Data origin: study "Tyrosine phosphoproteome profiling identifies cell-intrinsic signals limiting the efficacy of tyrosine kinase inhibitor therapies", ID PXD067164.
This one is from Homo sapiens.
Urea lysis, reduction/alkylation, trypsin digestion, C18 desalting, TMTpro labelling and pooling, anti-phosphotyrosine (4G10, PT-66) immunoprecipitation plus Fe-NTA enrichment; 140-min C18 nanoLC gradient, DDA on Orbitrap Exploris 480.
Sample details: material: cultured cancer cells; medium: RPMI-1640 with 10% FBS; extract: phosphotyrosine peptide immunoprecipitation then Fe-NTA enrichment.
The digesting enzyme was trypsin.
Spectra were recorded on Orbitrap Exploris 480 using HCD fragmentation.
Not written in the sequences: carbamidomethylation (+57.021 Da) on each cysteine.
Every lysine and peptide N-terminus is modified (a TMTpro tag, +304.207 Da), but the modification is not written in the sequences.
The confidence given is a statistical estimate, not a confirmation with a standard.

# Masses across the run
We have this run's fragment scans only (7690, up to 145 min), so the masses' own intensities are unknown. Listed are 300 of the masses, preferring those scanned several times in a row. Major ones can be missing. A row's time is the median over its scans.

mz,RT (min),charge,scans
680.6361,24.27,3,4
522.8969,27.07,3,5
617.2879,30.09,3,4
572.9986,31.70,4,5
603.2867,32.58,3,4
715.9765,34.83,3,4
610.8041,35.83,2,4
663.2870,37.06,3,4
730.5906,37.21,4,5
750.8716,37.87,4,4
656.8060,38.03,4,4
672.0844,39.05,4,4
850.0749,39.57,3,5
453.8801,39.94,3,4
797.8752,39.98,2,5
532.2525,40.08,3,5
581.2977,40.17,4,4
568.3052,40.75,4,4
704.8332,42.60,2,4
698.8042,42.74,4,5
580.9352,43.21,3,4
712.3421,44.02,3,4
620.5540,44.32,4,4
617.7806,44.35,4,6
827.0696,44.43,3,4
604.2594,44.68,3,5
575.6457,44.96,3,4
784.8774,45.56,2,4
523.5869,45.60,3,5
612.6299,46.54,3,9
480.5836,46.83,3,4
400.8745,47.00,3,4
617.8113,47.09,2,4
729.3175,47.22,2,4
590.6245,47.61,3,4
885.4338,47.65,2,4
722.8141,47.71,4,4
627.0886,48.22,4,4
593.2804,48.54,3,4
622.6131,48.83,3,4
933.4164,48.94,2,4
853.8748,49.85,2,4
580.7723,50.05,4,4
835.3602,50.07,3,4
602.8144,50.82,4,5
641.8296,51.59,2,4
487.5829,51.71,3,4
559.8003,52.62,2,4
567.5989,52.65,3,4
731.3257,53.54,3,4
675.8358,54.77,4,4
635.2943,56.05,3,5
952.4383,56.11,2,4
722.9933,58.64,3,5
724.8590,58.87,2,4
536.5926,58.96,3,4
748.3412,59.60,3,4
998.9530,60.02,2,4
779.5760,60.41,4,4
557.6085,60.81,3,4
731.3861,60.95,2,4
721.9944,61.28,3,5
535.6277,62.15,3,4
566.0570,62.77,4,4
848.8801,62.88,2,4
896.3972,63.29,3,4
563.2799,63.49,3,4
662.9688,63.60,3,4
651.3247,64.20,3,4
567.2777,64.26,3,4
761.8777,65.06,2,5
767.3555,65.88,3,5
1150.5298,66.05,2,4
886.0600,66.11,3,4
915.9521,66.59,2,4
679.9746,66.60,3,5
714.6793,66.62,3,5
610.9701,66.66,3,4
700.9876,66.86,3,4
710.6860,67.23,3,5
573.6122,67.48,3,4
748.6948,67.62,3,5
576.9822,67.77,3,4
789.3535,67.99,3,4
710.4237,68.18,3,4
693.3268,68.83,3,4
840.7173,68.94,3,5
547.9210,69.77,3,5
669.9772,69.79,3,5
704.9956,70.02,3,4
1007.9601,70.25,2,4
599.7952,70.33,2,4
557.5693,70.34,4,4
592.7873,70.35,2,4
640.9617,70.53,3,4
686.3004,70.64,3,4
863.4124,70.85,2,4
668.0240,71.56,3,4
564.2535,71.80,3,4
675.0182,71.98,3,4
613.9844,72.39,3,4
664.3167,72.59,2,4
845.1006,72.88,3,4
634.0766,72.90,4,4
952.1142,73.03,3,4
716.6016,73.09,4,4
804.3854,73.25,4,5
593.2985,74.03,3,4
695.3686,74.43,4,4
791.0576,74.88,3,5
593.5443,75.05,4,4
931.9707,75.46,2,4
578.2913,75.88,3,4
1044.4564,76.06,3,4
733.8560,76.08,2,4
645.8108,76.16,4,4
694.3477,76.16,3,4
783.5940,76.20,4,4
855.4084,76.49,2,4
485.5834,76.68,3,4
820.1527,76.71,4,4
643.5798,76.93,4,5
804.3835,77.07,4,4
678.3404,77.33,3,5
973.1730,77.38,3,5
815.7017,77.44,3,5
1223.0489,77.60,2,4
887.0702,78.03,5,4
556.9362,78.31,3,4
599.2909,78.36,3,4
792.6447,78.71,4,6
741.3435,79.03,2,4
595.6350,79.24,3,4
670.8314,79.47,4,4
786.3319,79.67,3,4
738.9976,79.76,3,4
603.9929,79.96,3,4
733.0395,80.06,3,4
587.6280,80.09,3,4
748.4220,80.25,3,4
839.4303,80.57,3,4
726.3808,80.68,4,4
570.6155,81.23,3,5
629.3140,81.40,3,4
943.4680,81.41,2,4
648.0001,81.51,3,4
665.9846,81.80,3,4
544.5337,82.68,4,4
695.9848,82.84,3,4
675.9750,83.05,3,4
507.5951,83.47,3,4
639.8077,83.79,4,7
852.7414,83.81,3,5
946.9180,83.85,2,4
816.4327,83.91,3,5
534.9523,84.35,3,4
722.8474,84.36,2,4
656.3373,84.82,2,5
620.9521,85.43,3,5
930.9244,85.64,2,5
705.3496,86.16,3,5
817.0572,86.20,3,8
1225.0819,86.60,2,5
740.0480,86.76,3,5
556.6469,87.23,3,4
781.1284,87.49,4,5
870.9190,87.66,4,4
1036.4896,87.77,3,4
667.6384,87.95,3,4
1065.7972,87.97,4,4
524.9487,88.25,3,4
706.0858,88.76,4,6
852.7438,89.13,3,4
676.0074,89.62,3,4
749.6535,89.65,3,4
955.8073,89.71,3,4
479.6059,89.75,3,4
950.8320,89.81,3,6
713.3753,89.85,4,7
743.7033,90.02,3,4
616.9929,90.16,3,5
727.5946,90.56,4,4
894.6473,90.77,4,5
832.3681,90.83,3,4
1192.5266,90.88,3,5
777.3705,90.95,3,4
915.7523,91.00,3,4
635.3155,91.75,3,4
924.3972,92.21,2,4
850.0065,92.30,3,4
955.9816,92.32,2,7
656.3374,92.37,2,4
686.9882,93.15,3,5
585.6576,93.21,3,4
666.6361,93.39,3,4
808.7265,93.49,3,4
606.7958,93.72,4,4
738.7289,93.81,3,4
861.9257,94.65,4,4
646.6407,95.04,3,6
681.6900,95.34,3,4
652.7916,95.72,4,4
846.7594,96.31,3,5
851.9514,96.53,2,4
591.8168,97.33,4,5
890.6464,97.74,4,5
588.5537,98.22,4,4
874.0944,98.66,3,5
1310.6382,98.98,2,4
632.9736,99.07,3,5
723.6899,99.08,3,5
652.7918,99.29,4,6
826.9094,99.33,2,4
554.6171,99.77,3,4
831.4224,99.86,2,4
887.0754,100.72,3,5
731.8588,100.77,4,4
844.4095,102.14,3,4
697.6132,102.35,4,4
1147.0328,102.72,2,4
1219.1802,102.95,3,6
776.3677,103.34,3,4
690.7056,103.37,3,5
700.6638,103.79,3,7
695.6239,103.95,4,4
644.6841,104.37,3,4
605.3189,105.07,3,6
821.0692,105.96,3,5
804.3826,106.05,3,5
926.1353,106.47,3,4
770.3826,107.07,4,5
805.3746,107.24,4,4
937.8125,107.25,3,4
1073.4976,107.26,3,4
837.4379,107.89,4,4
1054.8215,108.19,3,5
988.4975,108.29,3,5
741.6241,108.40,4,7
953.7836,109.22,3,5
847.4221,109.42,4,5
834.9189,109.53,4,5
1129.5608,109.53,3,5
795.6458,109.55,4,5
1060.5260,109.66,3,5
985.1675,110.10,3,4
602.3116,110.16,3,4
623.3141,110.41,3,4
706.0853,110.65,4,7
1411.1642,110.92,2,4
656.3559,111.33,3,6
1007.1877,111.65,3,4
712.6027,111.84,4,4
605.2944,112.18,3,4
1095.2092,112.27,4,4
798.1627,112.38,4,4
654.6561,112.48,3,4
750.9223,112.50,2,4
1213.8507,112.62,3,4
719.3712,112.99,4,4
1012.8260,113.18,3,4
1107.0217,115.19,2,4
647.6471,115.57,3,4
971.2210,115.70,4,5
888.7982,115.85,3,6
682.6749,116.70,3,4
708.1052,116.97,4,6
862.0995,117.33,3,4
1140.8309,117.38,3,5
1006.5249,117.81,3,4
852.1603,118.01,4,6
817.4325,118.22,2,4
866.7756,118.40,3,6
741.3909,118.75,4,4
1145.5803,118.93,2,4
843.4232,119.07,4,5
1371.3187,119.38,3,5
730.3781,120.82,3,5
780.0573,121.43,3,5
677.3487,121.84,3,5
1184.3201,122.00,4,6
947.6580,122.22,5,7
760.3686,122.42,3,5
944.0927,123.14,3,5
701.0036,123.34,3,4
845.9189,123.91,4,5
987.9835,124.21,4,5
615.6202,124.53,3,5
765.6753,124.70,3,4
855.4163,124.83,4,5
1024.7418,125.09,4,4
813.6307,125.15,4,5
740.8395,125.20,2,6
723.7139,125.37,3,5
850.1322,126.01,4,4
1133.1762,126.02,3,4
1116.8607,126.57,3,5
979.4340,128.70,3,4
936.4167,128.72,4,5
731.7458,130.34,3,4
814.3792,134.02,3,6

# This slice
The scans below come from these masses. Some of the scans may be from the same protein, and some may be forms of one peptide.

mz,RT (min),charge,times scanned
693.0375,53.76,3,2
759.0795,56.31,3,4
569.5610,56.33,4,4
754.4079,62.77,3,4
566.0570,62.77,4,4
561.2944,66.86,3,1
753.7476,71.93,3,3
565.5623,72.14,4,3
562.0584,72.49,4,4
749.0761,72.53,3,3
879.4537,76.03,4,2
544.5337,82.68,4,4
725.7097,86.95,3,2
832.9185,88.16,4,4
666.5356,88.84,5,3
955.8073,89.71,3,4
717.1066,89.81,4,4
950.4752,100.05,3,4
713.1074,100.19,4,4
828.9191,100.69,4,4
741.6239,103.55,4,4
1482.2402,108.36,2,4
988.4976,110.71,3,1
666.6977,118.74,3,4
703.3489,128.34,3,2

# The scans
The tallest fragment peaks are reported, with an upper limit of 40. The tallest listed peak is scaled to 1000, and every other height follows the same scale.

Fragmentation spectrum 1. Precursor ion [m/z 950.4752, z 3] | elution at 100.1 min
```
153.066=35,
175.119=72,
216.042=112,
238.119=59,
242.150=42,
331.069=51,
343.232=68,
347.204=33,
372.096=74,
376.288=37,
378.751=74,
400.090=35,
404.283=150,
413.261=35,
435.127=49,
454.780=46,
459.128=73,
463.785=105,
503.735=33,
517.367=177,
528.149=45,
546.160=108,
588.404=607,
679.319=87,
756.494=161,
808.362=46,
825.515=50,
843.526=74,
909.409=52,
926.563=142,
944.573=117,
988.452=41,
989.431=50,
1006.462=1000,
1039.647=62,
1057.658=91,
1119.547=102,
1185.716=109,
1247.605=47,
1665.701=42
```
Plausible peptides:
1. VLAPASTLQSSY[+79.9663]QIPTENSMTAR | 0.70
2. VLAPASTLQSS[+79.9663]YQIPTENSMTAR | 0.15
3. VLAPASTLQS[+79.9663]SYQIPTENSMTAR | 0.15
These differ only in where the modification sits.
From: Desmoglein-2 (DSG2, Q14126)
Peak identities for the first candidate:
y1: 175.12
imm. Y(ph): 216.04
internal LQ: 242.15
internal SY[+79.9663]: 331.07
y3: 347.20
internal Y[+79.9663]Q: 372.10
a1: 376.29
b1: 404.28
internal SY[+79.9663]Q: 459.13
y9++: 503.74
b2: 517.37
internal QSSY[+79.9663]: 546.16
b3: 588.40
y6: 679.32
b5: 756.49
y7: 808.36
b6-H2O: 825.52
b6: 843.53
y8: 909.41
b7-H2O: 926.56
b7: 944.57
y9-H2O: 988.45
y9-NH3: 989.43
y9: 1006.46
b8-H2O: 1039.65
b8: 1057.66
y10: 1119.55
b9: 1185.72
y11: 1247.61

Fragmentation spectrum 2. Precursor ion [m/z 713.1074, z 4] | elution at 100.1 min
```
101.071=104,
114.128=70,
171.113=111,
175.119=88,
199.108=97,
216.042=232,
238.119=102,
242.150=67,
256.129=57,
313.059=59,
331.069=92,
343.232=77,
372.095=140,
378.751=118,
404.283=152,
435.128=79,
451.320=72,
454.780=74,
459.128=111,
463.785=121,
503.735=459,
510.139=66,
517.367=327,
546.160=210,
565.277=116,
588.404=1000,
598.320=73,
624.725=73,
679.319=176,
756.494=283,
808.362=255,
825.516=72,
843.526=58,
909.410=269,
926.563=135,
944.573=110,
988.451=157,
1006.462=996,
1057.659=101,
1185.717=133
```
Plausible peptides:
1. VLAPASTLQSSY[+79.9663]QIPTENSMTAR | 0.75
2. VLAPASTLQSS[+79.9663]YQIPTENSMTAR | 0.15
3. VLAPASTLQS[+79.9663]SYQIPTENSMTAR | 0.10
These differ only in where the modification sits.
From: Desmoglein-2 (DSG2, Q14126)
Peak identities for the first candidate:
imm. Q: 101.07
internal PT-CO: 171.11
y1: 175.12
internal PT: 199.11
imm. Y(ph): 216.04
internal PAS-H2O: 238.12
internal LQ: 242.15
internal PAS: 256.13
internal SY[+79.9663]-H2O: 313.06
internal SY[+79.9663]: 331.07
internal Y[+79.9663]Q: 372.10
b1: 404.28
internal SY[+79.9663]Q: 459.13
y9++: 503.74
b2: 517.37
internal QSSY[+79.9663]: 546.16
y5: 565.28
b3: 588.40
internal PASTLQ: 598.32
y6: 679.32
b5: 756.49
y7: 808.36
b6-H2O: 825.52
b6: 843.53
y8: 909.41
b7-H2O: 926.56
b7: 944.57
y9-H2O: 988.45
y9: 1006.46
b8: 1057.66
b9: 1185.72

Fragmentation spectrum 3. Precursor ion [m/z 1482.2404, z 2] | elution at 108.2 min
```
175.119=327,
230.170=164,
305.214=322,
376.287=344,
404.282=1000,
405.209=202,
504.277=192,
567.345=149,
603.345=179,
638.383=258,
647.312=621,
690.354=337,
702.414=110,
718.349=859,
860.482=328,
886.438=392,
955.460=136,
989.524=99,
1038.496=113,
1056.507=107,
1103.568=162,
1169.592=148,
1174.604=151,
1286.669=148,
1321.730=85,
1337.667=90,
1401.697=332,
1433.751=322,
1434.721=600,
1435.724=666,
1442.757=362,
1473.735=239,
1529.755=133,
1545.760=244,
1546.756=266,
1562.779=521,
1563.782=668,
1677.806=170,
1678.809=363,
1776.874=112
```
Plausible peptides:
1. VY[+79.9663]APASTLVDQPYANEGTVVVTER | 0.99
From: Desmoglein-2 (DSG2, Q14126)
Peak identities:
y1: 175.12
intact tag: 305.21
a1: 376.29
b1: 404.28
y3: 405.21
y4: 504.28
y5: 603.35
b2: 647.31
a3: 690.35
y6: 702.41
b3: 718.35
y8: 860.48
b5: 886.44
b6-H2O: 955.46
y9: 989.52
b7-H2O: 1056.51
y10: 1103.57
b8-H2O: 1169.59
y11: 1174.60
b9: 1286.67
y12: 1337.67
b10: 1401.70
y13: 1434.72
y13 13C: 1435.72
precursor-NH3++: 1473.74
b11: 1529.76
y14-NH3: 1545.76
y14-NH3 13C: 1546.76
y14: 1562.78
y14 13C: 1563.78
y15: 1677.81
y16: 1776.87

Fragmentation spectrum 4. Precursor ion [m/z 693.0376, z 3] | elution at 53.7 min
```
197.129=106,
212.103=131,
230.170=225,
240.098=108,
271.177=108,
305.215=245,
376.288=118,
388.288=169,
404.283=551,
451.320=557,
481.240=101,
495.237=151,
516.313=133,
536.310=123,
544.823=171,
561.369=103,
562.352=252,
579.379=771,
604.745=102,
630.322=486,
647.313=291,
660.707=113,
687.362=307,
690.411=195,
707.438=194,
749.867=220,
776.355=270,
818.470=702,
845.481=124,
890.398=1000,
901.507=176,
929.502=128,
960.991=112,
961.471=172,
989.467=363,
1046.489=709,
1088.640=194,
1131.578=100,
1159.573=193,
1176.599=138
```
Plausible peptides:
1. DQSIVALGWS[+79.9663]GAGK | 0.50
2. something unlisted | 0.50
From: Unconventional myosin-XVIIIb (MYO18B, Q8IUG5), if the peptide is right
Peak identities:
y1: 451.32
y6++: 495.24
y3-NH3: 562.35
y3: 579.38
precursor-NH3+++: 687.36
y6: 989.47
y7: 1046.49
y8: 1159.57

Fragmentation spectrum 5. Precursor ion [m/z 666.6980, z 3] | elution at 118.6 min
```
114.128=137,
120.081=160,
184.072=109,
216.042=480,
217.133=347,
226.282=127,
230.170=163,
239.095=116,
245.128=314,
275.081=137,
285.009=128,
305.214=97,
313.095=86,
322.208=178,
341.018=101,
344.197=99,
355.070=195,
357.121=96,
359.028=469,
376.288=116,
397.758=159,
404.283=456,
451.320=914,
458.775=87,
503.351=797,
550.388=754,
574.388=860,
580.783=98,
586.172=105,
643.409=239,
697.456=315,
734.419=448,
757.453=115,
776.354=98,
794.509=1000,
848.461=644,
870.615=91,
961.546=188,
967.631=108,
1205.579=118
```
Plausible peptides:
1. VVACNLY[+79.9663]PFVK | 0.99
From: Bifunctional purine biosynthesis protein ATIC (ATIC, P31939)
Peak identities:
imm. F: 120.08
imm. Y(ph): 216.04
internal PF-CO: 217.13
internal PF: 245.13
internal CN: 275.08
intact tag: 305.21
internal PFV: 344.20
internal LY[+79.9663]: 357.12
a1: 376.29
y4++: 397.76
b1: 404.28
y1: 451.32
b2: 503.35
y2: 550.39
b3: 574.39
y3: 697.46
b4: 734.42
y4: 794.51
b5: 848.46
b6: 961.55

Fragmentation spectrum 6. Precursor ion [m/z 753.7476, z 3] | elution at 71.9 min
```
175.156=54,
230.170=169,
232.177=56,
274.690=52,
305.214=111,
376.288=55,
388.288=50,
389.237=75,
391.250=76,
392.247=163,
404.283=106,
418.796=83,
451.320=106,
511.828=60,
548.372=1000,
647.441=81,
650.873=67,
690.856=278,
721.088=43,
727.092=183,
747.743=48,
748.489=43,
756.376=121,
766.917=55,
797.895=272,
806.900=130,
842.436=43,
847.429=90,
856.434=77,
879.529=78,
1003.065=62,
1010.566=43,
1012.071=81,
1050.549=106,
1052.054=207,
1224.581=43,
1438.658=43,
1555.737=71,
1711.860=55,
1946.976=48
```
Plausible peptides:
1. VKGEY[+79.9663]DMTVPK | 0.99
From: Neuroblast differentiation-associated protein AHNAK (AHNAK, Q09666)
Peak identities:
y2++: 274.69
intact tag: 305.21
a1: 376.29
b1: 404.28
b2++: 418.80
y1: 451.32
b4++: 511.83
y2: 548.37
y3: 647.44
b6++: 690.86
precursor-H3PO4+++: 721.09
precursor-H2O+++: 747.74
y4: 748.49
b7++: 756.38
b8-H2O++: 797.90
b8++: 806.90
b9-H2O++: 847.43
b9++: 856.43
y5: 879.53
b9: 1711.86

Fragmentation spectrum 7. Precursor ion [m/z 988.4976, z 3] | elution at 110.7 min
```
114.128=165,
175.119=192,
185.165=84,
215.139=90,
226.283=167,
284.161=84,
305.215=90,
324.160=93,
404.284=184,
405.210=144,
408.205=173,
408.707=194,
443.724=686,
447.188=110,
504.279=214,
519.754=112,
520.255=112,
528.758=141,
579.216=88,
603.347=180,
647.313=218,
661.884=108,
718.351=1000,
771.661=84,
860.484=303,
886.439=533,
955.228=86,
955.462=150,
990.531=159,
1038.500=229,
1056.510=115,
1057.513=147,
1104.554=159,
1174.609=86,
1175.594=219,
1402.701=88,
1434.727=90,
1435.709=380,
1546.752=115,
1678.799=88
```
Same neutral mass as scan 3, in a different charge state, but 2 min later. The peaks in common include that scan's b5, y1, y3, y4, y5, y8, y11 and y13.
Plausible peptides:
1. VY[+79.9663]APASTLVDQPYANEGTVVVTER | 0.90
From: Desmoglein-2 (DSG2, Q14126)
Peak identities:
y1: 175.12
internal TL: 215.14
intact tag: 305.22
b1: 404.28
y3: 405.21
y4: 504.28
y5: 603.35
b2: 647.31
b3: 718.35
y8: 860.48
b5: 886.44
b6-H2O: 955.46
b7-H2O: 1056.51
b7-H2O 13C: 1057.51
y11: 1174.61
y13: 1434.73

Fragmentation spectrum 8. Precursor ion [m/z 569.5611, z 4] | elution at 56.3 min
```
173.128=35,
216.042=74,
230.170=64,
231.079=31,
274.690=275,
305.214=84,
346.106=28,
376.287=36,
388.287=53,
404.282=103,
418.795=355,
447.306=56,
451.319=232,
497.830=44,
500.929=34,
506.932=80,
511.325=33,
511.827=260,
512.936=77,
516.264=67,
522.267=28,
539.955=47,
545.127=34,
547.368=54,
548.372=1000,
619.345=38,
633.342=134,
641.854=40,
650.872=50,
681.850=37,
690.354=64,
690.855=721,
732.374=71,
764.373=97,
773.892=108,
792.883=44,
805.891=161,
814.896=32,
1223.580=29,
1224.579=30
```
Compared with scan 6, the neutral mass is about 15.99 Da heavier. Recurring here: scan 6's b1, b2++, b4++, b6++, y1, y2 and y2++. Shifted by that mass, divided by the ion's charge: that scan's b7++ to 764.37, b8++ to 814.90.
Plausible peptides:
1. VKGEY[+79.9663]DM[+15.9949]TVPK | 0.99
From: Neuroblast differentiation-associated protein AHNAK (AHNAK, Q09666)
Peak identities:
imm. Y(ph): 216.04
y2++: 274.69
intact tag: 305.21
a1: 376.29
b1: 404.28
b2++: 418.80
b3++: 447.31
y1: 451.32
b4++: 511.83
internal GEY[+79.9663]D: 545.13
y2: 548.37
b5++: 633.34
b6-H2O++: 681.85
b6++: 690.86
b7++: 764.37
b8-H2O++: 805.89
b8++: 814.90

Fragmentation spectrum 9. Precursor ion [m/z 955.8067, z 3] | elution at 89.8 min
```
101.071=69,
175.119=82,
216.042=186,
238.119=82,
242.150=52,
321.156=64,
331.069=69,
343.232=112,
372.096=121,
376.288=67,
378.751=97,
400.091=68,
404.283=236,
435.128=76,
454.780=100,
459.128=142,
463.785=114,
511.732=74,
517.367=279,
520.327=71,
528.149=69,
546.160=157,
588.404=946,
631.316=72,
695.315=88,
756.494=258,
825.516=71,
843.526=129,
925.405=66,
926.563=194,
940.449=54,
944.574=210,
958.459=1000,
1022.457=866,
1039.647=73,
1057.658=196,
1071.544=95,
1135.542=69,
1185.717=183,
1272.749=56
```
Plausible peptides:
1. VLAPASTLQSSY[+79.9663]QIPTENSM[+15.9949]TAR | 0.90
2. VLAPASTLQSS[+79.9663]YQIPTENSM[+15.9949]TAR | 0.05
These differ only in where the modification sits.
From: Desmoglein-2 (DSG2, Q14126)
Peak identities for the first candidate:
imm. Q: 101.07
y1: 175.12
imm. Y(ph): 216.04
internal LQ: 242.15
internal SY[+79.9663]: 331.07
internal Y[+79.9663]Q: 372.10
a1: 376.29
b1: 404.28
internal SY[+79.9663]Q: 459.13
y9++: 511.73
b2: 517.37
internal QSSY[+79.9663]: 546.16
b3: 588.40
y6-CH4SO: 631.32
y6: 695.32
b5: 756.49
b6-H2O: 825.52
b6: 843.53
y8: 925.41
b7-H2O: 926.56
b7: 944.57
y9-CH4SO: 958.46
y9: 1022.46
b8-H2O: 1039.65
b8: 1057.66
y10-CH4SO: 1071.54
y10: 1135.54
b9: 1185.72
b10: 1272.75

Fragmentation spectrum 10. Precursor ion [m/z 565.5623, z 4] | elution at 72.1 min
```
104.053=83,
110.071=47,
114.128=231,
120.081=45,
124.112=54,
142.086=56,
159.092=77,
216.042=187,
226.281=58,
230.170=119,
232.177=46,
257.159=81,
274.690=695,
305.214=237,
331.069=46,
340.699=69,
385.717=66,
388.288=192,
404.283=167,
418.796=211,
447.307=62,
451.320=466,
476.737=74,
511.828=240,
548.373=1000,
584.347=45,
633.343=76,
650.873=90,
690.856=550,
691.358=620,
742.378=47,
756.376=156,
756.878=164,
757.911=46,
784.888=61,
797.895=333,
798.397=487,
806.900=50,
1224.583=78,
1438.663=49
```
Same neutral mass as scan 6, in a different charge state and at about the same time. The peaks in common include that scan's b2++, b4++, b6++, b7++, b8++, y1, y2 and y2++.
Plausible peptides:
1. VKGEY[+79.9663]DMTVPK | 0.99
From: Neuroblast differentiation-associated protein AHNAK (AHNAK, Q09666)
Peak identities:
imm. M: 104.05
imm. Y(ph): 216.04
y2++: 274.69
intact tag: 305.21
b1: 404.28
b2++: 418.80
b3++: 447.31
y1: 451.32
b4++: 511.83
y2: 548.37
b5++: 633.34
b6++: 690.86
b6++ 13C: 691.36
b7++: 756.38
b7++ 13C: 756.88
b8-H2O++: 797.90
b8-H2O++ 13C: 798.40
b8++: 806.90

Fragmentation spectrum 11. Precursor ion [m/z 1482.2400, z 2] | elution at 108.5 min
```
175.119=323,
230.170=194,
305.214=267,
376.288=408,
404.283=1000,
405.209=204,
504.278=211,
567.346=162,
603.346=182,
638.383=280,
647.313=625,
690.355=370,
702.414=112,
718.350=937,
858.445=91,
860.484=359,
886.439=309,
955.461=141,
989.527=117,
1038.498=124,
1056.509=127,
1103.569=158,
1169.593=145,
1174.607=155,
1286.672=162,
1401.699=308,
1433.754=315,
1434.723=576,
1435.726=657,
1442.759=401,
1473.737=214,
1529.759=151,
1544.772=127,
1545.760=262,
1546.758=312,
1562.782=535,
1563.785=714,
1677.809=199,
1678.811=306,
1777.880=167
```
Same precursor as scan 3 and at about the same time. The peaks in common include that scan's y6, y8, y9, y10, y11, y13, y14 and y15.
Plausible peptides:
1. VY[+79.9663]APASTLVDQPYANEGTVVVTER | 0.99
From: Desmoglein-2 (DSG2, Q14126)
Peak identities:
y1: 175.12
intact tag: 305.21
a1: 376.29
b1: 404.28
y3: 405.21
y4: 504.28
y5: 603.35
b2: 647.31
a3: 690.36
y6: 702.41
b3: 718.35
a5: 858.45
y8: 860.48
b5: 886.44
b6-H2O: 955.46
y9: 989.53
b7-H2O: 1056.51
y10: 1103.57
b8-H2O: 1169.59
y11: 1174.61
b9: 1286.67
b10: 1401.70
y13: 1434.72
y13 13C: 1435.73
precursor-NH3++: 1473.74
b11: 1529.76
y14-H2O: 1544.77
y14-NH3: 1545.76
y14-NH3 13C: 1546.76
y14: 1562.78
y14 13C: 1563.79
y15: 1677.81
y15 13C: 1678.81

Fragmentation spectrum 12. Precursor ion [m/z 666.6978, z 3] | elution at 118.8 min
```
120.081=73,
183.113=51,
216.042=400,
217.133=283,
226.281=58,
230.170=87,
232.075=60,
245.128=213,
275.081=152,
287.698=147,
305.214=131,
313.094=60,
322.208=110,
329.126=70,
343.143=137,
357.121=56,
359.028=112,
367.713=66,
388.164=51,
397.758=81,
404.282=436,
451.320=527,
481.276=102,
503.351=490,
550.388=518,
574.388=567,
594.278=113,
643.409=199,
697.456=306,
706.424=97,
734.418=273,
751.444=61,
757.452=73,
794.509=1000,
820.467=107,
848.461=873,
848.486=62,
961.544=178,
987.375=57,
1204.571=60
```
The same precursor as scan 5 and at about the same time. Recurring here: that scan's b4, b5, b6, y1, y2, y3, y4 and y4++.
Plausible peptides:
1. VVACNLY[+79.9663]PFVK | 0.99
From: Bifunctional purine biosynthesis protein ATIC (ATIC, P31939)
Peak identities:
imm. F: 120.08
imm. Y(ph): 216.04
internal PF-CO: 217.13
internal AC: 232.08
internal PF: 245.13
internal CN: 275.08
intact tag: 305.21
internal LY[+79.9663]-CO: 329.13
internal LY[+79.9663]: 357.12
internal CNL: 388.16
y4++: 397.76
b1: 404.28
y1: 451.32
b2: 503.35
y2: 550.39
b3: 574.39
y3: 697.46
a4: 706.42
b4: 734.42
y4: 794.51
a5: 820.47
b5: 848.46
b6: 961.54
b7: 1204.57

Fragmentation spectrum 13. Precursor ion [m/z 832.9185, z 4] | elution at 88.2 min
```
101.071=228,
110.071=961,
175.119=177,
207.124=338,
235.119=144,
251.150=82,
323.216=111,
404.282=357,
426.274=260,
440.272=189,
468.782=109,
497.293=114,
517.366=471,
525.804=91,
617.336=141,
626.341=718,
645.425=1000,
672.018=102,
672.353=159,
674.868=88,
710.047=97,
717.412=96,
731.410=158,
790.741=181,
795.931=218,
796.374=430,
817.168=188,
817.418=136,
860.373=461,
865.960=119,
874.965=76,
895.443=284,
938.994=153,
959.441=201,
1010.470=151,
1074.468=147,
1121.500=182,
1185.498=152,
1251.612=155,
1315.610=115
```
Plausible peptides:
1. VIQPHGGGSNPLEGTQHLQDVPY[+79.9663]VM[+15.9949]VR | 0.99
From: Desmoglein-2 (DSG2, Q14126)
Peak identities:
imm. Q: 101.07
imm. H: 110.07
y1: 175.12
internal PH-CO: 207.12
internal PH: 235.12
internal HL: 251.15
b1: 404.28
b5++: 440.27
b6++: 468.78
b7++: 497.29
b2: 517.37
b8++: 525.80
b10-H2O++: 617.34
b10++: 626.34
b3: 645.43
b17+++: 672.02
b17+++ 13C: 672.35
b11++: 674.87
b12++: 731.41
b20+++: 790.74
b13++: 795.93
y6-CH4SO: 796.37
y6: 860.37
b15-H2O++: 865.96
b15++: 874.97
y7-CH4SO: 895.44
b16++: 938.99
y7: 959.44
y8-CH4SO: 1010.47
y8: 1074.47
y9-NH3: 1185.50
y10-CH4SO: 1251.61
y10: 1315.61

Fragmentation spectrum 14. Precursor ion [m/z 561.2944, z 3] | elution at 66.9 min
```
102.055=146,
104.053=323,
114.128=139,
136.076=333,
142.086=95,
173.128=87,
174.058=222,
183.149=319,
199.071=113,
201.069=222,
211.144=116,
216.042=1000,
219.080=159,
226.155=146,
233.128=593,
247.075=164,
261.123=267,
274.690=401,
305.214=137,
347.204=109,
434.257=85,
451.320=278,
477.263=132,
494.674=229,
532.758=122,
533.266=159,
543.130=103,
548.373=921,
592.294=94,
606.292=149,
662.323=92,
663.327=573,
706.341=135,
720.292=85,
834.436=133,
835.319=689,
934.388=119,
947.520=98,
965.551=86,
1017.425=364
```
Plausible peptides:
1. GDY[+79.9663]DVTVPK | 0.99
From: Neuroblast differentiation-associated protein AHNAK (AHNAK, Q09666)
Peak identities:
imm. Y: 136.08
imm. Y(ph): 216.04
y2++: 274.69
intact tag: 305.21
y1: 451.32
b2: 477.26
y2: 548.37
b3: 720.29
b4: 835.32
b5: 934.39
b6-H2O: 1017.43

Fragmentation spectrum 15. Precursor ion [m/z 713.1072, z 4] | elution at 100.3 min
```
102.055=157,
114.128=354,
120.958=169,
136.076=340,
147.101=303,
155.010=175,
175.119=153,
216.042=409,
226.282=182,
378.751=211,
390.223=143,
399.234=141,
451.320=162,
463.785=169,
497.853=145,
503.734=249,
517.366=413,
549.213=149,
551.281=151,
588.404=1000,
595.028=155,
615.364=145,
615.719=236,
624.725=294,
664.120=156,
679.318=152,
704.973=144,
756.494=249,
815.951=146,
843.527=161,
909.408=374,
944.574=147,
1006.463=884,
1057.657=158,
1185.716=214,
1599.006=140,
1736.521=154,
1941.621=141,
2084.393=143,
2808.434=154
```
Against scan 9, the neutral mass is about 16.00 Da lighter. Recurring here: scan 9's b2, b3, b5, b6, b7, b8, b9 and y1. Shifted by that mass, divided by the ion's charge: that scan's y6 to 679.32, y8 to 909.41, y9 to 1006.46, y9++ to 503.73.
Plausible peptides:
1. VLAPASTLQSSY[+79.9663]QIPTENSMTAR | 0.90
From: Desmoglein-2 (DSG2, Q14126)
Peak identities:
imm. E: 102.06
imm. Y: 136.08
y1: 175.12
imm. Y(ph): 216.04
y9++: 503.73
b2: 517.37
b3: 588.40
y6: 679.32
b5: 756.49
b6: 843.53
y8: 909.41
b7: 944.57
y9: 1006.46
b8: 1057.66
b9: 1185.72

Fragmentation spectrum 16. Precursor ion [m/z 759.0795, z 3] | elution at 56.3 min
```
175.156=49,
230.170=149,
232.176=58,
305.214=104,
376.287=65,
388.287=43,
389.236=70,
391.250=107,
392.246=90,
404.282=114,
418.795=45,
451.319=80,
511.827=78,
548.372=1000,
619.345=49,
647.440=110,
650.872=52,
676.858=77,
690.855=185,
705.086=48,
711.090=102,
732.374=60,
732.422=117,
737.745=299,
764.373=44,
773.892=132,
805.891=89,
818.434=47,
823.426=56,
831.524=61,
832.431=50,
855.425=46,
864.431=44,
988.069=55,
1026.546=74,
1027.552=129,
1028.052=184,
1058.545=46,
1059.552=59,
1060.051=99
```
The same neutral mass as scan 8, at another charge and at about the same time. Recurring here: that scan's b1, b2++, b4++, b6++, b7++, y1 and y2.
Plausible peptides:
1. VKGEY[+79.9663]DM[+15.9949]TVPK | 0.99
From: Neuroblast differentiation-associated protein AHNAK (AHNAK, Q09666)
Peak identities:
intact tag: 305.21
a1: 376.29
b1: 404.28
b2++: 418.80
y1: 451.32
b4++: 511.83
y2: 548.37
y3: 647.44
b6++: 690.86
precursor-CH4SO+++: 737.75
b7++: 764.37
b8-H2O++: 805.89
y5-CH4SO: 831.52
b9-H2O++: 855.43
b9++: 864.43

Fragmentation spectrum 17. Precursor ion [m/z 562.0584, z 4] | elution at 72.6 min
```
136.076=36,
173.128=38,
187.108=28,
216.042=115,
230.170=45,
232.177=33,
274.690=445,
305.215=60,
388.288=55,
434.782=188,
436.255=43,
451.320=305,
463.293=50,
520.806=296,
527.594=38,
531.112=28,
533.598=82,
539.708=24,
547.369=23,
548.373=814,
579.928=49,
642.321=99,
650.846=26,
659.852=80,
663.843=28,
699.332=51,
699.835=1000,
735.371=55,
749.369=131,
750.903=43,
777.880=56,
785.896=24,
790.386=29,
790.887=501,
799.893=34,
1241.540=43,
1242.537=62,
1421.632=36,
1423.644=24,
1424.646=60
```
Against scan 14, the neutral mass is about 563.34 Da heavier. Shared peaks include that scan's y1, y2 and y2++.
Plausible peptides:
1. MKGDY[+79.9663]DVTVPK | 0.99
From: Neuroblast differentiation-associated protein AHNAK (AHNAK, Q09666)
Peak identities:
imm. Y: 136.08
imm. Y(ph): 216.04
y2++: 274.69
intact tag: 305.22
b2++: 434.78
b1: 436.26
y1: 451.32
b3++: 463.29
b4++: 520.81
internal GDY[+79.9663]D: 531.11
y2: 548.37
b5++: 642.32
b6++: 699.84
b7++: 749.37
b8-H2O++: 790.89
b8++: 799.89

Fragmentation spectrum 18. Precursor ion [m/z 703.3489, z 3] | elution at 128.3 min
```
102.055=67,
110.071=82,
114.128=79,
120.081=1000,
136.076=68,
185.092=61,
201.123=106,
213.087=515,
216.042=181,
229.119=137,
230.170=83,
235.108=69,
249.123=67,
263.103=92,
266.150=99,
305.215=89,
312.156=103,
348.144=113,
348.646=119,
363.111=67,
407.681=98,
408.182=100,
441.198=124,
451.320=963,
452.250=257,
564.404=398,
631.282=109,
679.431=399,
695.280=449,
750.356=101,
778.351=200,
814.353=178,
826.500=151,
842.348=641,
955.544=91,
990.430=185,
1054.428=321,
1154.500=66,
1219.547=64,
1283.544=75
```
Plausible peptides:
1. M[+15.9949]Y[+79.9663]FPDVEFDIK | 0.99
From: Neuroblast differentiation-associated protein AHNAK (AHNAK, Q09666)
Peak identities:
imm. E: 102.06
imm. F: 120.08
imm. Y: 136.08
internal PD-CO: 185.09
internal VE-CO: 201.12
internal PD: 213.09
imm. Y(ph): 216.04
internal VE: 229.12
internal FD-CO: 235.11
internal FD: 263.10
intact tag: 305.22
internal PDV: 312.16
internal PDVE: 441.20
y1: 451.32
b1: 452.25
y2: 564.40
b2-CH4SO: 631.28
y3: 679.43
b2: 695.28
b3-CH4SO: 778.35
a3: 814.35
y4: 826.50
b3: 842.35
y5: 955.54
b5-CH4SO: 990.43
b5: 1054.43

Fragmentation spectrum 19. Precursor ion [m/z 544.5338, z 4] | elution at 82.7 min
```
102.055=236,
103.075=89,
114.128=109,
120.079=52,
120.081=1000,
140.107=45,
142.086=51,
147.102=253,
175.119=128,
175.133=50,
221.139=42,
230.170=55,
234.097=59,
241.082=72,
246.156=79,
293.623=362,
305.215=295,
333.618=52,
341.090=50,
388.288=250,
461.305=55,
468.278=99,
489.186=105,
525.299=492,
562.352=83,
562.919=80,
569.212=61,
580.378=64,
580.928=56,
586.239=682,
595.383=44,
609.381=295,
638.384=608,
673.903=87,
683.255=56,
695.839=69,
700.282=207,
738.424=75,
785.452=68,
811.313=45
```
Plausible peptides:
1. YGLFKEENPY[+79.9663]AR | 0.99
From: Pituitary tumor-transforming gene 1 protein-interacting protein (PTTG1IP, P53801)
Peak identities:
imm. E: 102.06
imm. F: 120.08
y1: 175.12
y2: 246.16
y4++: 293.62
intact tag: 305.22
internal PY[+79.9663]: 341.09
b1: 468.28
y3: 489.19
b2: 525.30
internal KE: 562.35
y4-NH3: 569.21
internal FK: 580.38
y4: 586.24
b5++: 609.38
b3: 638.38
b6++: 673.90
y5-NH3: 683.26
y8++: 695.84
y5: 700.28
b7++: 738.42
b4: 785.45
y6-H2O: 811.31

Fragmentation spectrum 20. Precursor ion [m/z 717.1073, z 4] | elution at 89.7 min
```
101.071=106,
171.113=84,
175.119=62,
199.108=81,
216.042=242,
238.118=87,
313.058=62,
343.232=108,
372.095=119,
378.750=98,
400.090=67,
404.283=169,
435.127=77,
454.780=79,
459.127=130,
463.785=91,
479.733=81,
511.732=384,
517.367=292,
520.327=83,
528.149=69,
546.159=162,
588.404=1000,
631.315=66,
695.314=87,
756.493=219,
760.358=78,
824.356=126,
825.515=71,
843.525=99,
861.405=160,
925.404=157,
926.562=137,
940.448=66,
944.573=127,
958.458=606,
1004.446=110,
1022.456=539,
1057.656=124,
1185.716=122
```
The same neutral mass as scan 9, at another charge and at about the same time. Shared peaks include that scan's b7, b8, b9, y1, y6, y8, y9 and y9++.
Plausible peptides:
1. VLAPASTLQSSY[+79.9663]QIPTENSM[+15.9949]TAR | 0.75
2. VLAPASTLQSS[+79.9663]YQIPTENSM[+15.9949]TAR | 0.15
3. VLAPASTLQS[+79.9663]SYQIPTENSM[+15.9949]TAR | 0.10
These differ only in where the modification sits.
From: Desmoglein-2 (DSG2, Q14126)
Peak identities for the first candidate:
imm. Q: 101.07
internal PT-CO: 171.11
y1: 175.12
internal PT: 199.11
imm. Y(ph): 216.04
internal Y[+79.9663]Q: 372.10
b1: 404.28
internal SY[+79.9663]Q: 459.13
y9-CH4SO++: 479.73
y9++: 511.73
b2: 517.37
internal QSSY[+79.9663]: 546.16
b3: 588.40
y6-CH4SO: 631.32
y6: 695.31
b5: 756.49
y7-CH4SO: 760.36
y7: 824.36
b6-H2O: 825.52
b6: 843.53
y8-CH4SO: 861.41
y8: 925.40
b7-H2O: 926.56
b7: 944.57
y9-CH4SO: 958.46
y9-H2O: 1004.45
y9: 1022.46
b8: 1057.66
b9: 1185.72

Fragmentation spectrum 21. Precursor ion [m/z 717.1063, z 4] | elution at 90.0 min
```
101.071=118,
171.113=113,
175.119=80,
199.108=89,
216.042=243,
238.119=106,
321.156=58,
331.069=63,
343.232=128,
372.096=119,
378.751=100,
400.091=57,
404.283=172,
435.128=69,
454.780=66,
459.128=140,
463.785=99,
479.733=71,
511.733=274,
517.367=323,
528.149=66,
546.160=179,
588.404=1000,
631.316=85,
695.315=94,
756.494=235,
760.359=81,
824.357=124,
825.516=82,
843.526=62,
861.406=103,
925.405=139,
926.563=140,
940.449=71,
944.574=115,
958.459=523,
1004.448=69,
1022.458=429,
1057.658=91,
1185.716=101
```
Same neutral mass as scan 9, in a different charge state and at about the same time. The peaks in common include that scan's b7, b8, b9, y1, y6, y8, y9 and y9++.
Plausible peptides:
1. VLAPASTLQSSY[+79.9663]QIPTENSM[+15.9949]TAR | 0.70
2. VLAPASTLQSS[+79.9663]YQIPTENSM[+15.9949]TAR | 0.15
3. VLAPASTLQS[+79.9663]SYQIPTENSM[+15.9949]TAR | 0.10
These differ only in where the modification sits.
From: Desmoglein-2 (DSG2, Q14126)
Peak identities for the first candidate:
imm. Q: 101.07
internal PT-CO: 171.11
y1: 175.12
internal PT: 199.11
imm. Y(ph): 216.04
internal SY[+79.9663]: 331.07
internal Y[+79.9663]Q: 372.10
b1: 404.28
internal SY[+79.9663]Q: 459.13
y9-CH4SO++: 479.73
y9++: 511.73
b2: 517.37
internal QSSY[+79.9663]: 546.16
b3: 588.40
y6-CH4SO: 631.32
y6: 695.32
b5: 756.49
y7-CH4SO: 760.36
y7: 824.36
b6-H2O: 825.52
b6: 843.53
y8-CH4SO: 861.41
y8: 925.41
b7-H2O: 926.56
b7: 944.57
y9-CH4SO: 958.46
y9-H2O: 1004.45
y9: 1022.46
b8: 1057.66
b9: 1185.72

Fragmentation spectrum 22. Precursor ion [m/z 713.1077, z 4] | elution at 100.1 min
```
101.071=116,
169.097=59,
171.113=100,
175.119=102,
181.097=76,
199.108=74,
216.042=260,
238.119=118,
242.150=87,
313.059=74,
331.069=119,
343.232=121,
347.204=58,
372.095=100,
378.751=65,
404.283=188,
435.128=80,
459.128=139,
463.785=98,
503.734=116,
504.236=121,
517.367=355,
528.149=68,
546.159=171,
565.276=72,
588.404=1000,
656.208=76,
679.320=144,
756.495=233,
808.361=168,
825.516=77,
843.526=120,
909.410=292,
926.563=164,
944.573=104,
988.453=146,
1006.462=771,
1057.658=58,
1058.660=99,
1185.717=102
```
Same precursor as scan 15 and at about the same time. Recurring here: that scan's b7, b8, b9, y1, y6, y8, y9 and y9++.
Plausible peptides:
1. VLAPASTLQSSY[+79.9663]QIPTENSMTAR | 0.60
2. VLAPASTLQSS[+79.9663]YQIPTENSMTAR | 0.20
3. VLAPASTLQS[+79.9663]SYQIPTENSMTAR | 0.15
These differ only in where the modification sits.
From: Desmoglein-2 (DSG2, Q14126)
Peak identities for the first candidate:
imm. Q: 101.07
internal AP: 169.10
internal PT-CO: 171.11
y1: 175.12
internal PT-H2O: 181.10
internal PT: 199.11
imm. Y(ph): 216.04
internal LQ: 242.15
internal SY[+79.9663]-H2O: 313.06
internal SY[+79.9663]: 331.07
y3: 347.20
internal Y[+79.9663]Q: 372.10
b1: 404.28
internal SY[+79.9663]Q: 459.13
y9++: 503.73
y9++ 13C: 504.24
b2: 517.37
internal QSSY[+79.9663]: 546.16
y5: 565.28
b3: 588.40
y6: 679.32
b5: 756.50
y7: 808.36
b6-H2O: 825.52
b6: 843.53
y8: 909.41
b7-H2O: 926.56
b7: 944.57
y9-H2O: 988.45
y9: 1006.46
b8: 1057.66
b9: 1185.72

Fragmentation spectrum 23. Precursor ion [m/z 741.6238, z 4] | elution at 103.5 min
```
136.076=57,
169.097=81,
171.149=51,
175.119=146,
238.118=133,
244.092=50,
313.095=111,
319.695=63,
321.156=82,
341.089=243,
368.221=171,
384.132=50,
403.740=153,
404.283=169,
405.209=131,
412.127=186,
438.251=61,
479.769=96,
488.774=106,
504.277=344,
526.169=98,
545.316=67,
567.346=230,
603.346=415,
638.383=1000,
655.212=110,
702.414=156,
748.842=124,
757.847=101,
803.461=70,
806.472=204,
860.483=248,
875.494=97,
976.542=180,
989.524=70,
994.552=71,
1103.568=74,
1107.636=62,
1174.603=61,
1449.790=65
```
The same neutral mass as scan 3, at another charge, but 5 min earlier. A modification may sit on another residue here, which would move the fragments between the two sites. Shared peaks include that scan's y3, y4, y5, y6, y8, y9, y10 and y11.
Plausible peptides:
1. VYAPASTLVDQPY[+79.9663]ANEGTVVVTER | 0.95
From: Desmoglein-2 (DSG2, Q14126)
Peak identities:
imm. Y: 136.08
internal AP: 169.10
y1: 175.12
internal DQ: 244.09
internal PY[+79.9663]-CO: 313.10
internal PY[+79.9663]: 341.09
b1: 404.28
y3: 405.21
internal PY[+79.9663]A: 412.13
y4: 504.28
internal PY[+79.9663]AN: 526.17
b2: 567.35
y5: 603.35
b3: 638.38
internal PY[+79.9663]ANE: 655.21
y6: 702.41
y13-H2O++: 748.84
y13++: 757.85
y7: 803.46
b5: 806.47
y8: 860.48
b6-H2O: 875.49
b7-H2O: 976.54
y9: 989.52
b7: 994.55
y10: 1103.57
b8: 1107.64
y11: 1174.60
b11: 1449.79

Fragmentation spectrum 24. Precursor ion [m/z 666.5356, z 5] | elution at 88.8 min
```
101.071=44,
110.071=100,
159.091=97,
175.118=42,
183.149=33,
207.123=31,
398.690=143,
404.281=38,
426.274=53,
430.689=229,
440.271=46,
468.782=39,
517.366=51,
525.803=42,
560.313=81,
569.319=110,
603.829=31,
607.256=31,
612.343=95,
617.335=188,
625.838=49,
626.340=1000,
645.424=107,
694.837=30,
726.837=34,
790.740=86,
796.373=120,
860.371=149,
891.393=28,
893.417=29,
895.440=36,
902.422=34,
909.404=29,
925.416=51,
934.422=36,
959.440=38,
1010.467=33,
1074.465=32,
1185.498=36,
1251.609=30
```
The same neutral mass as scan 13, in a different charge state. The peaks in common include scan 13's b6++, b8++, b10++, b20+++, y1, y6, y7 and y8.
Plausible peptides:
1. VIQPHGGGSNPLEGTQHLQDVPY[+79.9663]VM[+15.9949]VR | 0.99
From: Desmoglein-2 (DSG2, Q14126)
Peak identities:
imm. Q: 101.07
imm. H: 110.07
y1: 175.12
y6-CH4SO++: 398.69
b1: 404.28
y6++: 430.69
b5++: 440.27
b6++: 468.78
b2: 517.37
b8++: 525.80
b9-H2O++: 560.31
b9++: 569.32
b10-H2O++: 617.34
b10++: 626.34
b3: 645.42
y11-CH4SO++: 694.84
y11++: 726.84
b20+++: 790.74
y6-CH4SO: 796.37
y6: 860.37
y7-CH4SO: 895.44
y15-CH4SO++: 902.42
y15-H2O++: 925.42
y15++: 934.42
y7: 959.44
y8-CH4SO: 1010.47
y8: 1074.47
y9-NH3: 1185.50
y10-CH4SO: 1251.61

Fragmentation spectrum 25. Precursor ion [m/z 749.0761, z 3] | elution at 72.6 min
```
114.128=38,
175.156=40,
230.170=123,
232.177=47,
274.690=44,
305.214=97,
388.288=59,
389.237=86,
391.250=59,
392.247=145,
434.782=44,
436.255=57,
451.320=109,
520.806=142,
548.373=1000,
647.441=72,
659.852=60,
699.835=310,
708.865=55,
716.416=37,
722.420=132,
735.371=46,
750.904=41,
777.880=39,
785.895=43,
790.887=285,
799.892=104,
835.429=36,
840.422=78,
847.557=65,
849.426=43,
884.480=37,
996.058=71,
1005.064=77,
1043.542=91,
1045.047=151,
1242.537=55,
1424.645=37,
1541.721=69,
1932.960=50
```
The same neutral mass as scan 17, in a different charge state and at about the same time. The peaks in common include that scan's b1, b2++, b4++, b6++, b8++, y1, y2 and y2++.
Plausible peptides:
1. MKGDY[+79.9663]DVTVPK | 0.99
From: Neuroblast differentiation-associated protein AHNAK (AHNAK, Q09666)
Peak identities:
y2++: 274.69
intact tag: 305.21
b2++: 434.78
b1: 436.26
y1: 451.32
b4++: 520.81
y2: 548.37
y3: 647.44
b6++: 699.84
precursor-H3PO4+++: 716.42
b8-H2O++: 790.89
b8++: 799.89
b9-H2O++: 840.42
y5: 847.56
b9++: 849.43

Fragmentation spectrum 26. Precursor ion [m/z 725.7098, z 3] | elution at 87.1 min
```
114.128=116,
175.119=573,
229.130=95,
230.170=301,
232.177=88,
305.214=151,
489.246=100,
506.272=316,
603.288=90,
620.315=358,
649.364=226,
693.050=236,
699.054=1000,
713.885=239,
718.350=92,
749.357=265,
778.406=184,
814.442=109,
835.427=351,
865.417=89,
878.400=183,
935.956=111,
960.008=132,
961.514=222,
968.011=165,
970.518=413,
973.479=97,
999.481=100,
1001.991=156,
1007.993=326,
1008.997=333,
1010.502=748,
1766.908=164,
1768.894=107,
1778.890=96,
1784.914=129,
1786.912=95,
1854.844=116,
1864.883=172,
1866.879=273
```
Plausible peptides:
1. Y[+79.9663]GLFKEENPYAR | 0.99
From: Pituitary tumor-transforming gene 1 protein-interacting protein (PTTG1IP, P53801)
Peak identities:
y1: 175.12
y2-NH3: 229.13
intact tag: 305.21
y4-NH3: 489.25
y4: 506.27
y5-NH3: 603.29
y5: 620.32
b5++: 649.36
precursor-H3PO4+++: 693.05
b6++: 713.89
b3: 718.35
y6: 749.36
b7++: 778.41
y11++: 814.44
b8++: 835.43
b4: 865.42
y7: 878.40
b9: 1766.91

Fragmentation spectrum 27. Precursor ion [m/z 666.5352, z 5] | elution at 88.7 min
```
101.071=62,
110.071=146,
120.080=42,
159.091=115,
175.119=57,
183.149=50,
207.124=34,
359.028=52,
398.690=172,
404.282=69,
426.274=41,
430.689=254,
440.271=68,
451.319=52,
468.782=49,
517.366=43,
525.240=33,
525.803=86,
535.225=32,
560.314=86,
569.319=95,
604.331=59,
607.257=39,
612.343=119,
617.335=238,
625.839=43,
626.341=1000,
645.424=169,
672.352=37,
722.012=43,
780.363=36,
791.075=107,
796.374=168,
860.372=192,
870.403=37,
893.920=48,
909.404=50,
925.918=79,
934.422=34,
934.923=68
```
Same precursor as scan 24 and at about the same time. The peaks in common include that scan's b6++, b8++, b9++, b10++, y1, y6, y6++ and y15++.
Plausible peptides:
1. VIQPHGGGSNPLEGTQHLQDVPY[+79.9663]VM[+15.9949]VR | 0.90
From: Desmoglein-2 (DSG2, Q14126)
Peak identities:
imm. Q: 101.07
imm. H: 110.07
y1: 175.12
y6-CH4SO++: 398.69
b1: 404.28
y6++: 430.69
b5++: 440.27
b6++: 468.78
b2: 517.37
b8++: 525.80
b9-H2O++: 560.31
b9++: 569.32
b10-H2O++: 617.34
b10++: 626.34
b3: 645.42
y6-CH4SO: 796.37
y6: 860.37
y15++: 934.42
y15++ 13C: 934.92

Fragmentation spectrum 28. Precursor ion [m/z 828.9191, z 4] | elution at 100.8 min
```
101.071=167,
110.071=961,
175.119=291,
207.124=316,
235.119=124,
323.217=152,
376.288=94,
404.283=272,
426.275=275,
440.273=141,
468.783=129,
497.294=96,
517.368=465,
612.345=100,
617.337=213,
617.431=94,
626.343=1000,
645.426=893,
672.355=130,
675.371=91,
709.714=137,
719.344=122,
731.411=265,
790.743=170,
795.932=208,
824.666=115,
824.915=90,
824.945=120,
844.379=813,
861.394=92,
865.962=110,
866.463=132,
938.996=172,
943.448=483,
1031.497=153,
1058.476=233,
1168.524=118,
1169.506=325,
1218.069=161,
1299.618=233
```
Compared with scan 27, this peptide measures about 15.99 Da lighter. Shared peaks include scan 27's b1, b2, b3, b5++, b6++, b10++ and y1. Moved by the same mass: that scan's y6 to 844.38.
Plausible peptides:
1. VIQPHGGGSNPLEGTQHLQDVPY[+79.9663]VMVR | 0.99
From: Desmoglein-2 (DSG2, Q14126)
Peak identities:
imm. Q: 101.07
imm. H: 110.07
y1: 175.12
internal PH-CO: 207.12
internal PH: 235.12
a1: 376.29
b1: 404.28
b5++: 440.27
b6++: 468.78
b7++: 497.29
b2: 517.37
b10-H2O++: 617.34
a3: 617.43
b10++: 626.34
b3: 645.43
b18+++: 709.71
b12++: 731.41
b20+++: 790.74
b13++: 795.93
precursor-NH3++++: 824.67
precursor-NH3++++ 13C: 824.92
y6: 844.38
b15-H2O++: 865.96
b15-H2O++ 13C: 866.46
b16++: 939.00
y7: 943.45
y17++: 1031.50
y8: 1058.48
y9-H2O: 1168.52
y9-NH3: 1169.51
y10: 1299.62

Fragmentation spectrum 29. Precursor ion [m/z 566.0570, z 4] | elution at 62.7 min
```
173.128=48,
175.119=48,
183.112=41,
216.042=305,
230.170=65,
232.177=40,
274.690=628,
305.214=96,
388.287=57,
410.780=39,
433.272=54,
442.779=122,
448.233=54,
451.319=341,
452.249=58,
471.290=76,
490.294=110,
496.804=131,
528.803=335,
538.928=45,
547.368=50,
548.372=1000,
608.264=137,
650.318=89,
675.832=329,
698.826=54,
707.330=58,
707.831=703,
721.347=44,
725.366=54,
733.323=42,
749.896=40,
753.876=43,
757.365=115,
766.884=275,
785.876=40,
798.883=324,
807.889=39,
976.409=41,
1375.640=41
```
Against scan 25, this peptide measures about 15.99 Da heavier. Shared peaks include that scan's y1, y2 and y2++. Shifted by that mass, divided by the ion's charge: that scan's b1 to 452.25, b2++ to 442.78, b4++ to 528.80, b6++ to 707.83, b8++ to 807.89.
Plausible peptides:
1. M[+15.9949]KGDY[+79.9663]DVTVPK | 0.99
From: Neuroblast differentiation-associated protein AHNAK (AHNAK, Q09666)
Peak identities:
imm. Y(ph): 216.04
y2++: 274.69
intact tag: 305.21
b2++: 442.78
y1: 451.32
b1: 452.25
b3++: 471.29
b4++: 528.80
y2: 548.37
b5++: 650.32
b6-H2O++: 698.83
b6++: 707.83
b7++: 757.37
b8-H2O++: 798.88
b8++: 807.89

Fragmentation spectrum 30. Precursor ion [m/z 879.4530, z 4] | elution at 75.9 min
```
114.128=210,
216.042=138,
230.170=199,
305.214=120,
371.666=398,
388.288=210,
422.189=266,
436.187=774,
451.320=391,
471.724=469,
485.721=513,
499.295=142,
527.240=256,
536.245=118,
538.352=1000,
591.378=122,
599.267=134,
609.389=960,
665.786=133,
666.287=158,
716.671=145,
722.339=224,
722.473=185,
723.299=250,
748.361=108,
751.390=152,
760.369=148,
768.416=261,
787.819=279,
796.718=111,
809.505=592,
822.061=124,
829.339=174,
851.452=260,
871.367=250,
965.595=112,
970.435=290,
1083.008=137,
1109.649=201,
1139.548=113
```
Plausible peptides:
1. GHY[+79.9663]EVTGSDDETGKLQGSGVSLASK | 0.99
From: Neuroblast differentiation-associated protein AHNAK (AHNAK, Q09666)
Peak identities:
imm. Y(ph): 216.04
intact tag: 305.21
b3++: 371.67
b4++: 436.19
y1: 451.32
b5++: 485.72
b2: 499.30
b6-H2O++: 527.24
b6++: 536.25
y2: 538.35
y3-H2O: 591.38
b8-H2O++: 599.27
y3: 609.39
b9++: 665.79
b9++ 13C: 666.29
b14+++: 722.34
y4: 722.47
b10++: 723.30
b11++: 787.82
y5: 809.51
b12-H2O++: 829.34
b4: 871.37
y7: 965.60
b5: 970.44
b14++: 1083.01
y9: 1109.65
b15++: 1139.55

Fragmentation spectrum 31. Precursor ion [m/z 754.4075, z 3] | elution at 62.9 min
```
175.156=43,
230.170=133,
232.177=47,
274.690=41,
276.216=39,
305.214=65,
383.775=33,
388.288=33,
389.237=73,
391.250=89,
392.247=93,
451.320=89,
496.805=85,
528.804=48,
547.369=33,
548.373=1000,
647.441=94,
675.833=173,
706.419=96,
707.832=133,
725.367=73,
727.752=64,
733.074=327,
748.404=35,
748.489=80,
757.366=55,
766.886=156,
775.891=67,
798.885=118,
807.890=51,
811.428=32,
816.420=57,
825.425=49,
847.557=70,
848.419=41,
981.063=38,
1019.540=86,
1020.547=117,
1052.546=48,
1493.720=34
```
Same neutral mass as scan 29, at another charge and at about the same time. The peaks in common include scan 29's b4++, b6++, b7++, b8++, y1, y2 and y2++.
Plausible peptides:
1. M[+15.9949]KGDY[+79.9663]DVTVPK | 0.99
From: Neuroblast differentiation-associated protein AHNAK (AHNAK, Q09666)
Peak identities:
y2++: 274.69
intact tag: 305.21
y1: 451.32
b4++: 528.80
y2: 548.37
y3: 647.44
b6++: 707.83
precursor-CH4SO+++: 733.07
precursor-H2O+++: 748.40
y4: 748.49
b7++: 757.37
b8-H2O++: 798.89
b8++: 807.89
y5: 847.56
b9-H2O++: 848.42

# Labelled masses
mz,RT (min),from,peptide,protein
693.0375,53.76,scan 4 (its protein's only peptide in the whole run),DQSIVALGWS[+79.9663]GAGK (uncertain),"MYO18B, if the peptide is right (rests on one peptide)"
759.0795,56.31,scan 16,VKGEY[+79.9663]DM[+15.9949]TVPK,AHNAK
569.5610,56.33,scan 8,VKGEY[+79.9663]DM[+15.9949]TVPK,AHNAK
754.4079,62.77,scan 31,M[+15.9949]KGDY[+79.9663]DVTVPK,AHNAK
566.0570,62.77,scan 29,M[+15.9949]KGDY[+79.9663]DVTVPK,AHNAK
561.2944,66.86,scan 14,GDY[+79.9663]DVTVPK,AHNAK
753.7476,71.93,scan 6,VKGEY[+79.9663]DMTVPK,AHNAK
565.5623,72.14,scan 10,VKGEY[+79.9663]DMTVPK,AHNAK
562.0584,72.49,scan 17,MKGDY[+79.9663]DVTVPK,AHNAK
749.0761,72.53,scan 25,MKGDY[+79.9663]DVTVPK,AHNAK
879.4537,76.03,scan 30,GHY[+79.9663]EVTGSDDETGKLQGSGVSLASK,AHNAK
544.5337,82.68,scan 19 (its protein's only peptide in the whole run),YGLFKEENPY[+79.9663]AR,PTTG1IP (rests on one peptide)
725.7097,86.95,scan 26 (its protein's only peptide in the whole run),Y[+79.9663]GLFKEENPYAR,PTTG1IP (rests on one peptide)
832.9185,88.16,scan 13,VIQPHGGGSNPLEGTQHLQDVPY[+79.9663]VM[+15.9949]VR,DSG2
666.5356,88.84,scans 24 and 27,VIQPHGGGSNPLEGTQHLQDVPY[+79.9663]VM[+15.9949]VR,DSG2
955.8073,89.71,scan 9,VLAPASTLQSSY[+79.9663]QIPTENSM[+15.9949]TAR (site uncertain),DSG2
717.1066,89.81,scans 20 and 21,VLAPASTLQSSY[+79.9663]QIPTENSM[+15.9949]TAR (site uncertain),DSG2
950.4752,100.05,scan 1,VLAPASTLQSSY[+79.9663]QIPTENSMTAR (site uncertain),DSG2
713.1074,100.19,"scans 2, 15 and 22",VLAPASTLQSSY[+79.9663]QIPTENSMTAR,DSG2
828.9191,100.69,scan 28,VIQPHGGGSNPLEGTQHLQDVPY[+79.9663]VMVR,DSG2
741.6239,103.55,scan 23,VYAPASTLVDQPY[+79.9663]ANEGTVVVTER,DSG2
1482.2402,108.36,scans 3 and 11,VY[+79.9663]APASTLVDQPYANEGTVVVTER,DSG2
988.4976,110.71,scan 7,VY[+79.9663]APASTLVDQPYANEGTVVVTER,DSG2
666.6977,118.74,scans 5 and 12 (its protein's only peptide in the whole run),VVACNLY[+79.9663]PFVK,ATIC (rests on one peptide)
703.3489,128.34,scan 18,M[+15.9949]Y[+79.9663]FPDVEFDIK,AHNAK

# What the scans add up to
- Scans 1, 2, 3, 7, 9, 11, 13, 15, 20, 21, 22, 23, 24, 27 and 28: 3 peptides of Desmoglein-2 (DSG2, Q14126). These scans cover residues 967-1017 and 1050-1072 of its 1118 residues.
- Scans 6, 8, 10, 14, 16, 17, 18, 25, 29, 30 and 31: 5 peptides of Neuroblast differentiation-associated protein AHNAK (AHNAK, Q09666). These scans cover residues 960-970, 1465-1475, 5088-5098 and 5834-5858 of its 5890 residues.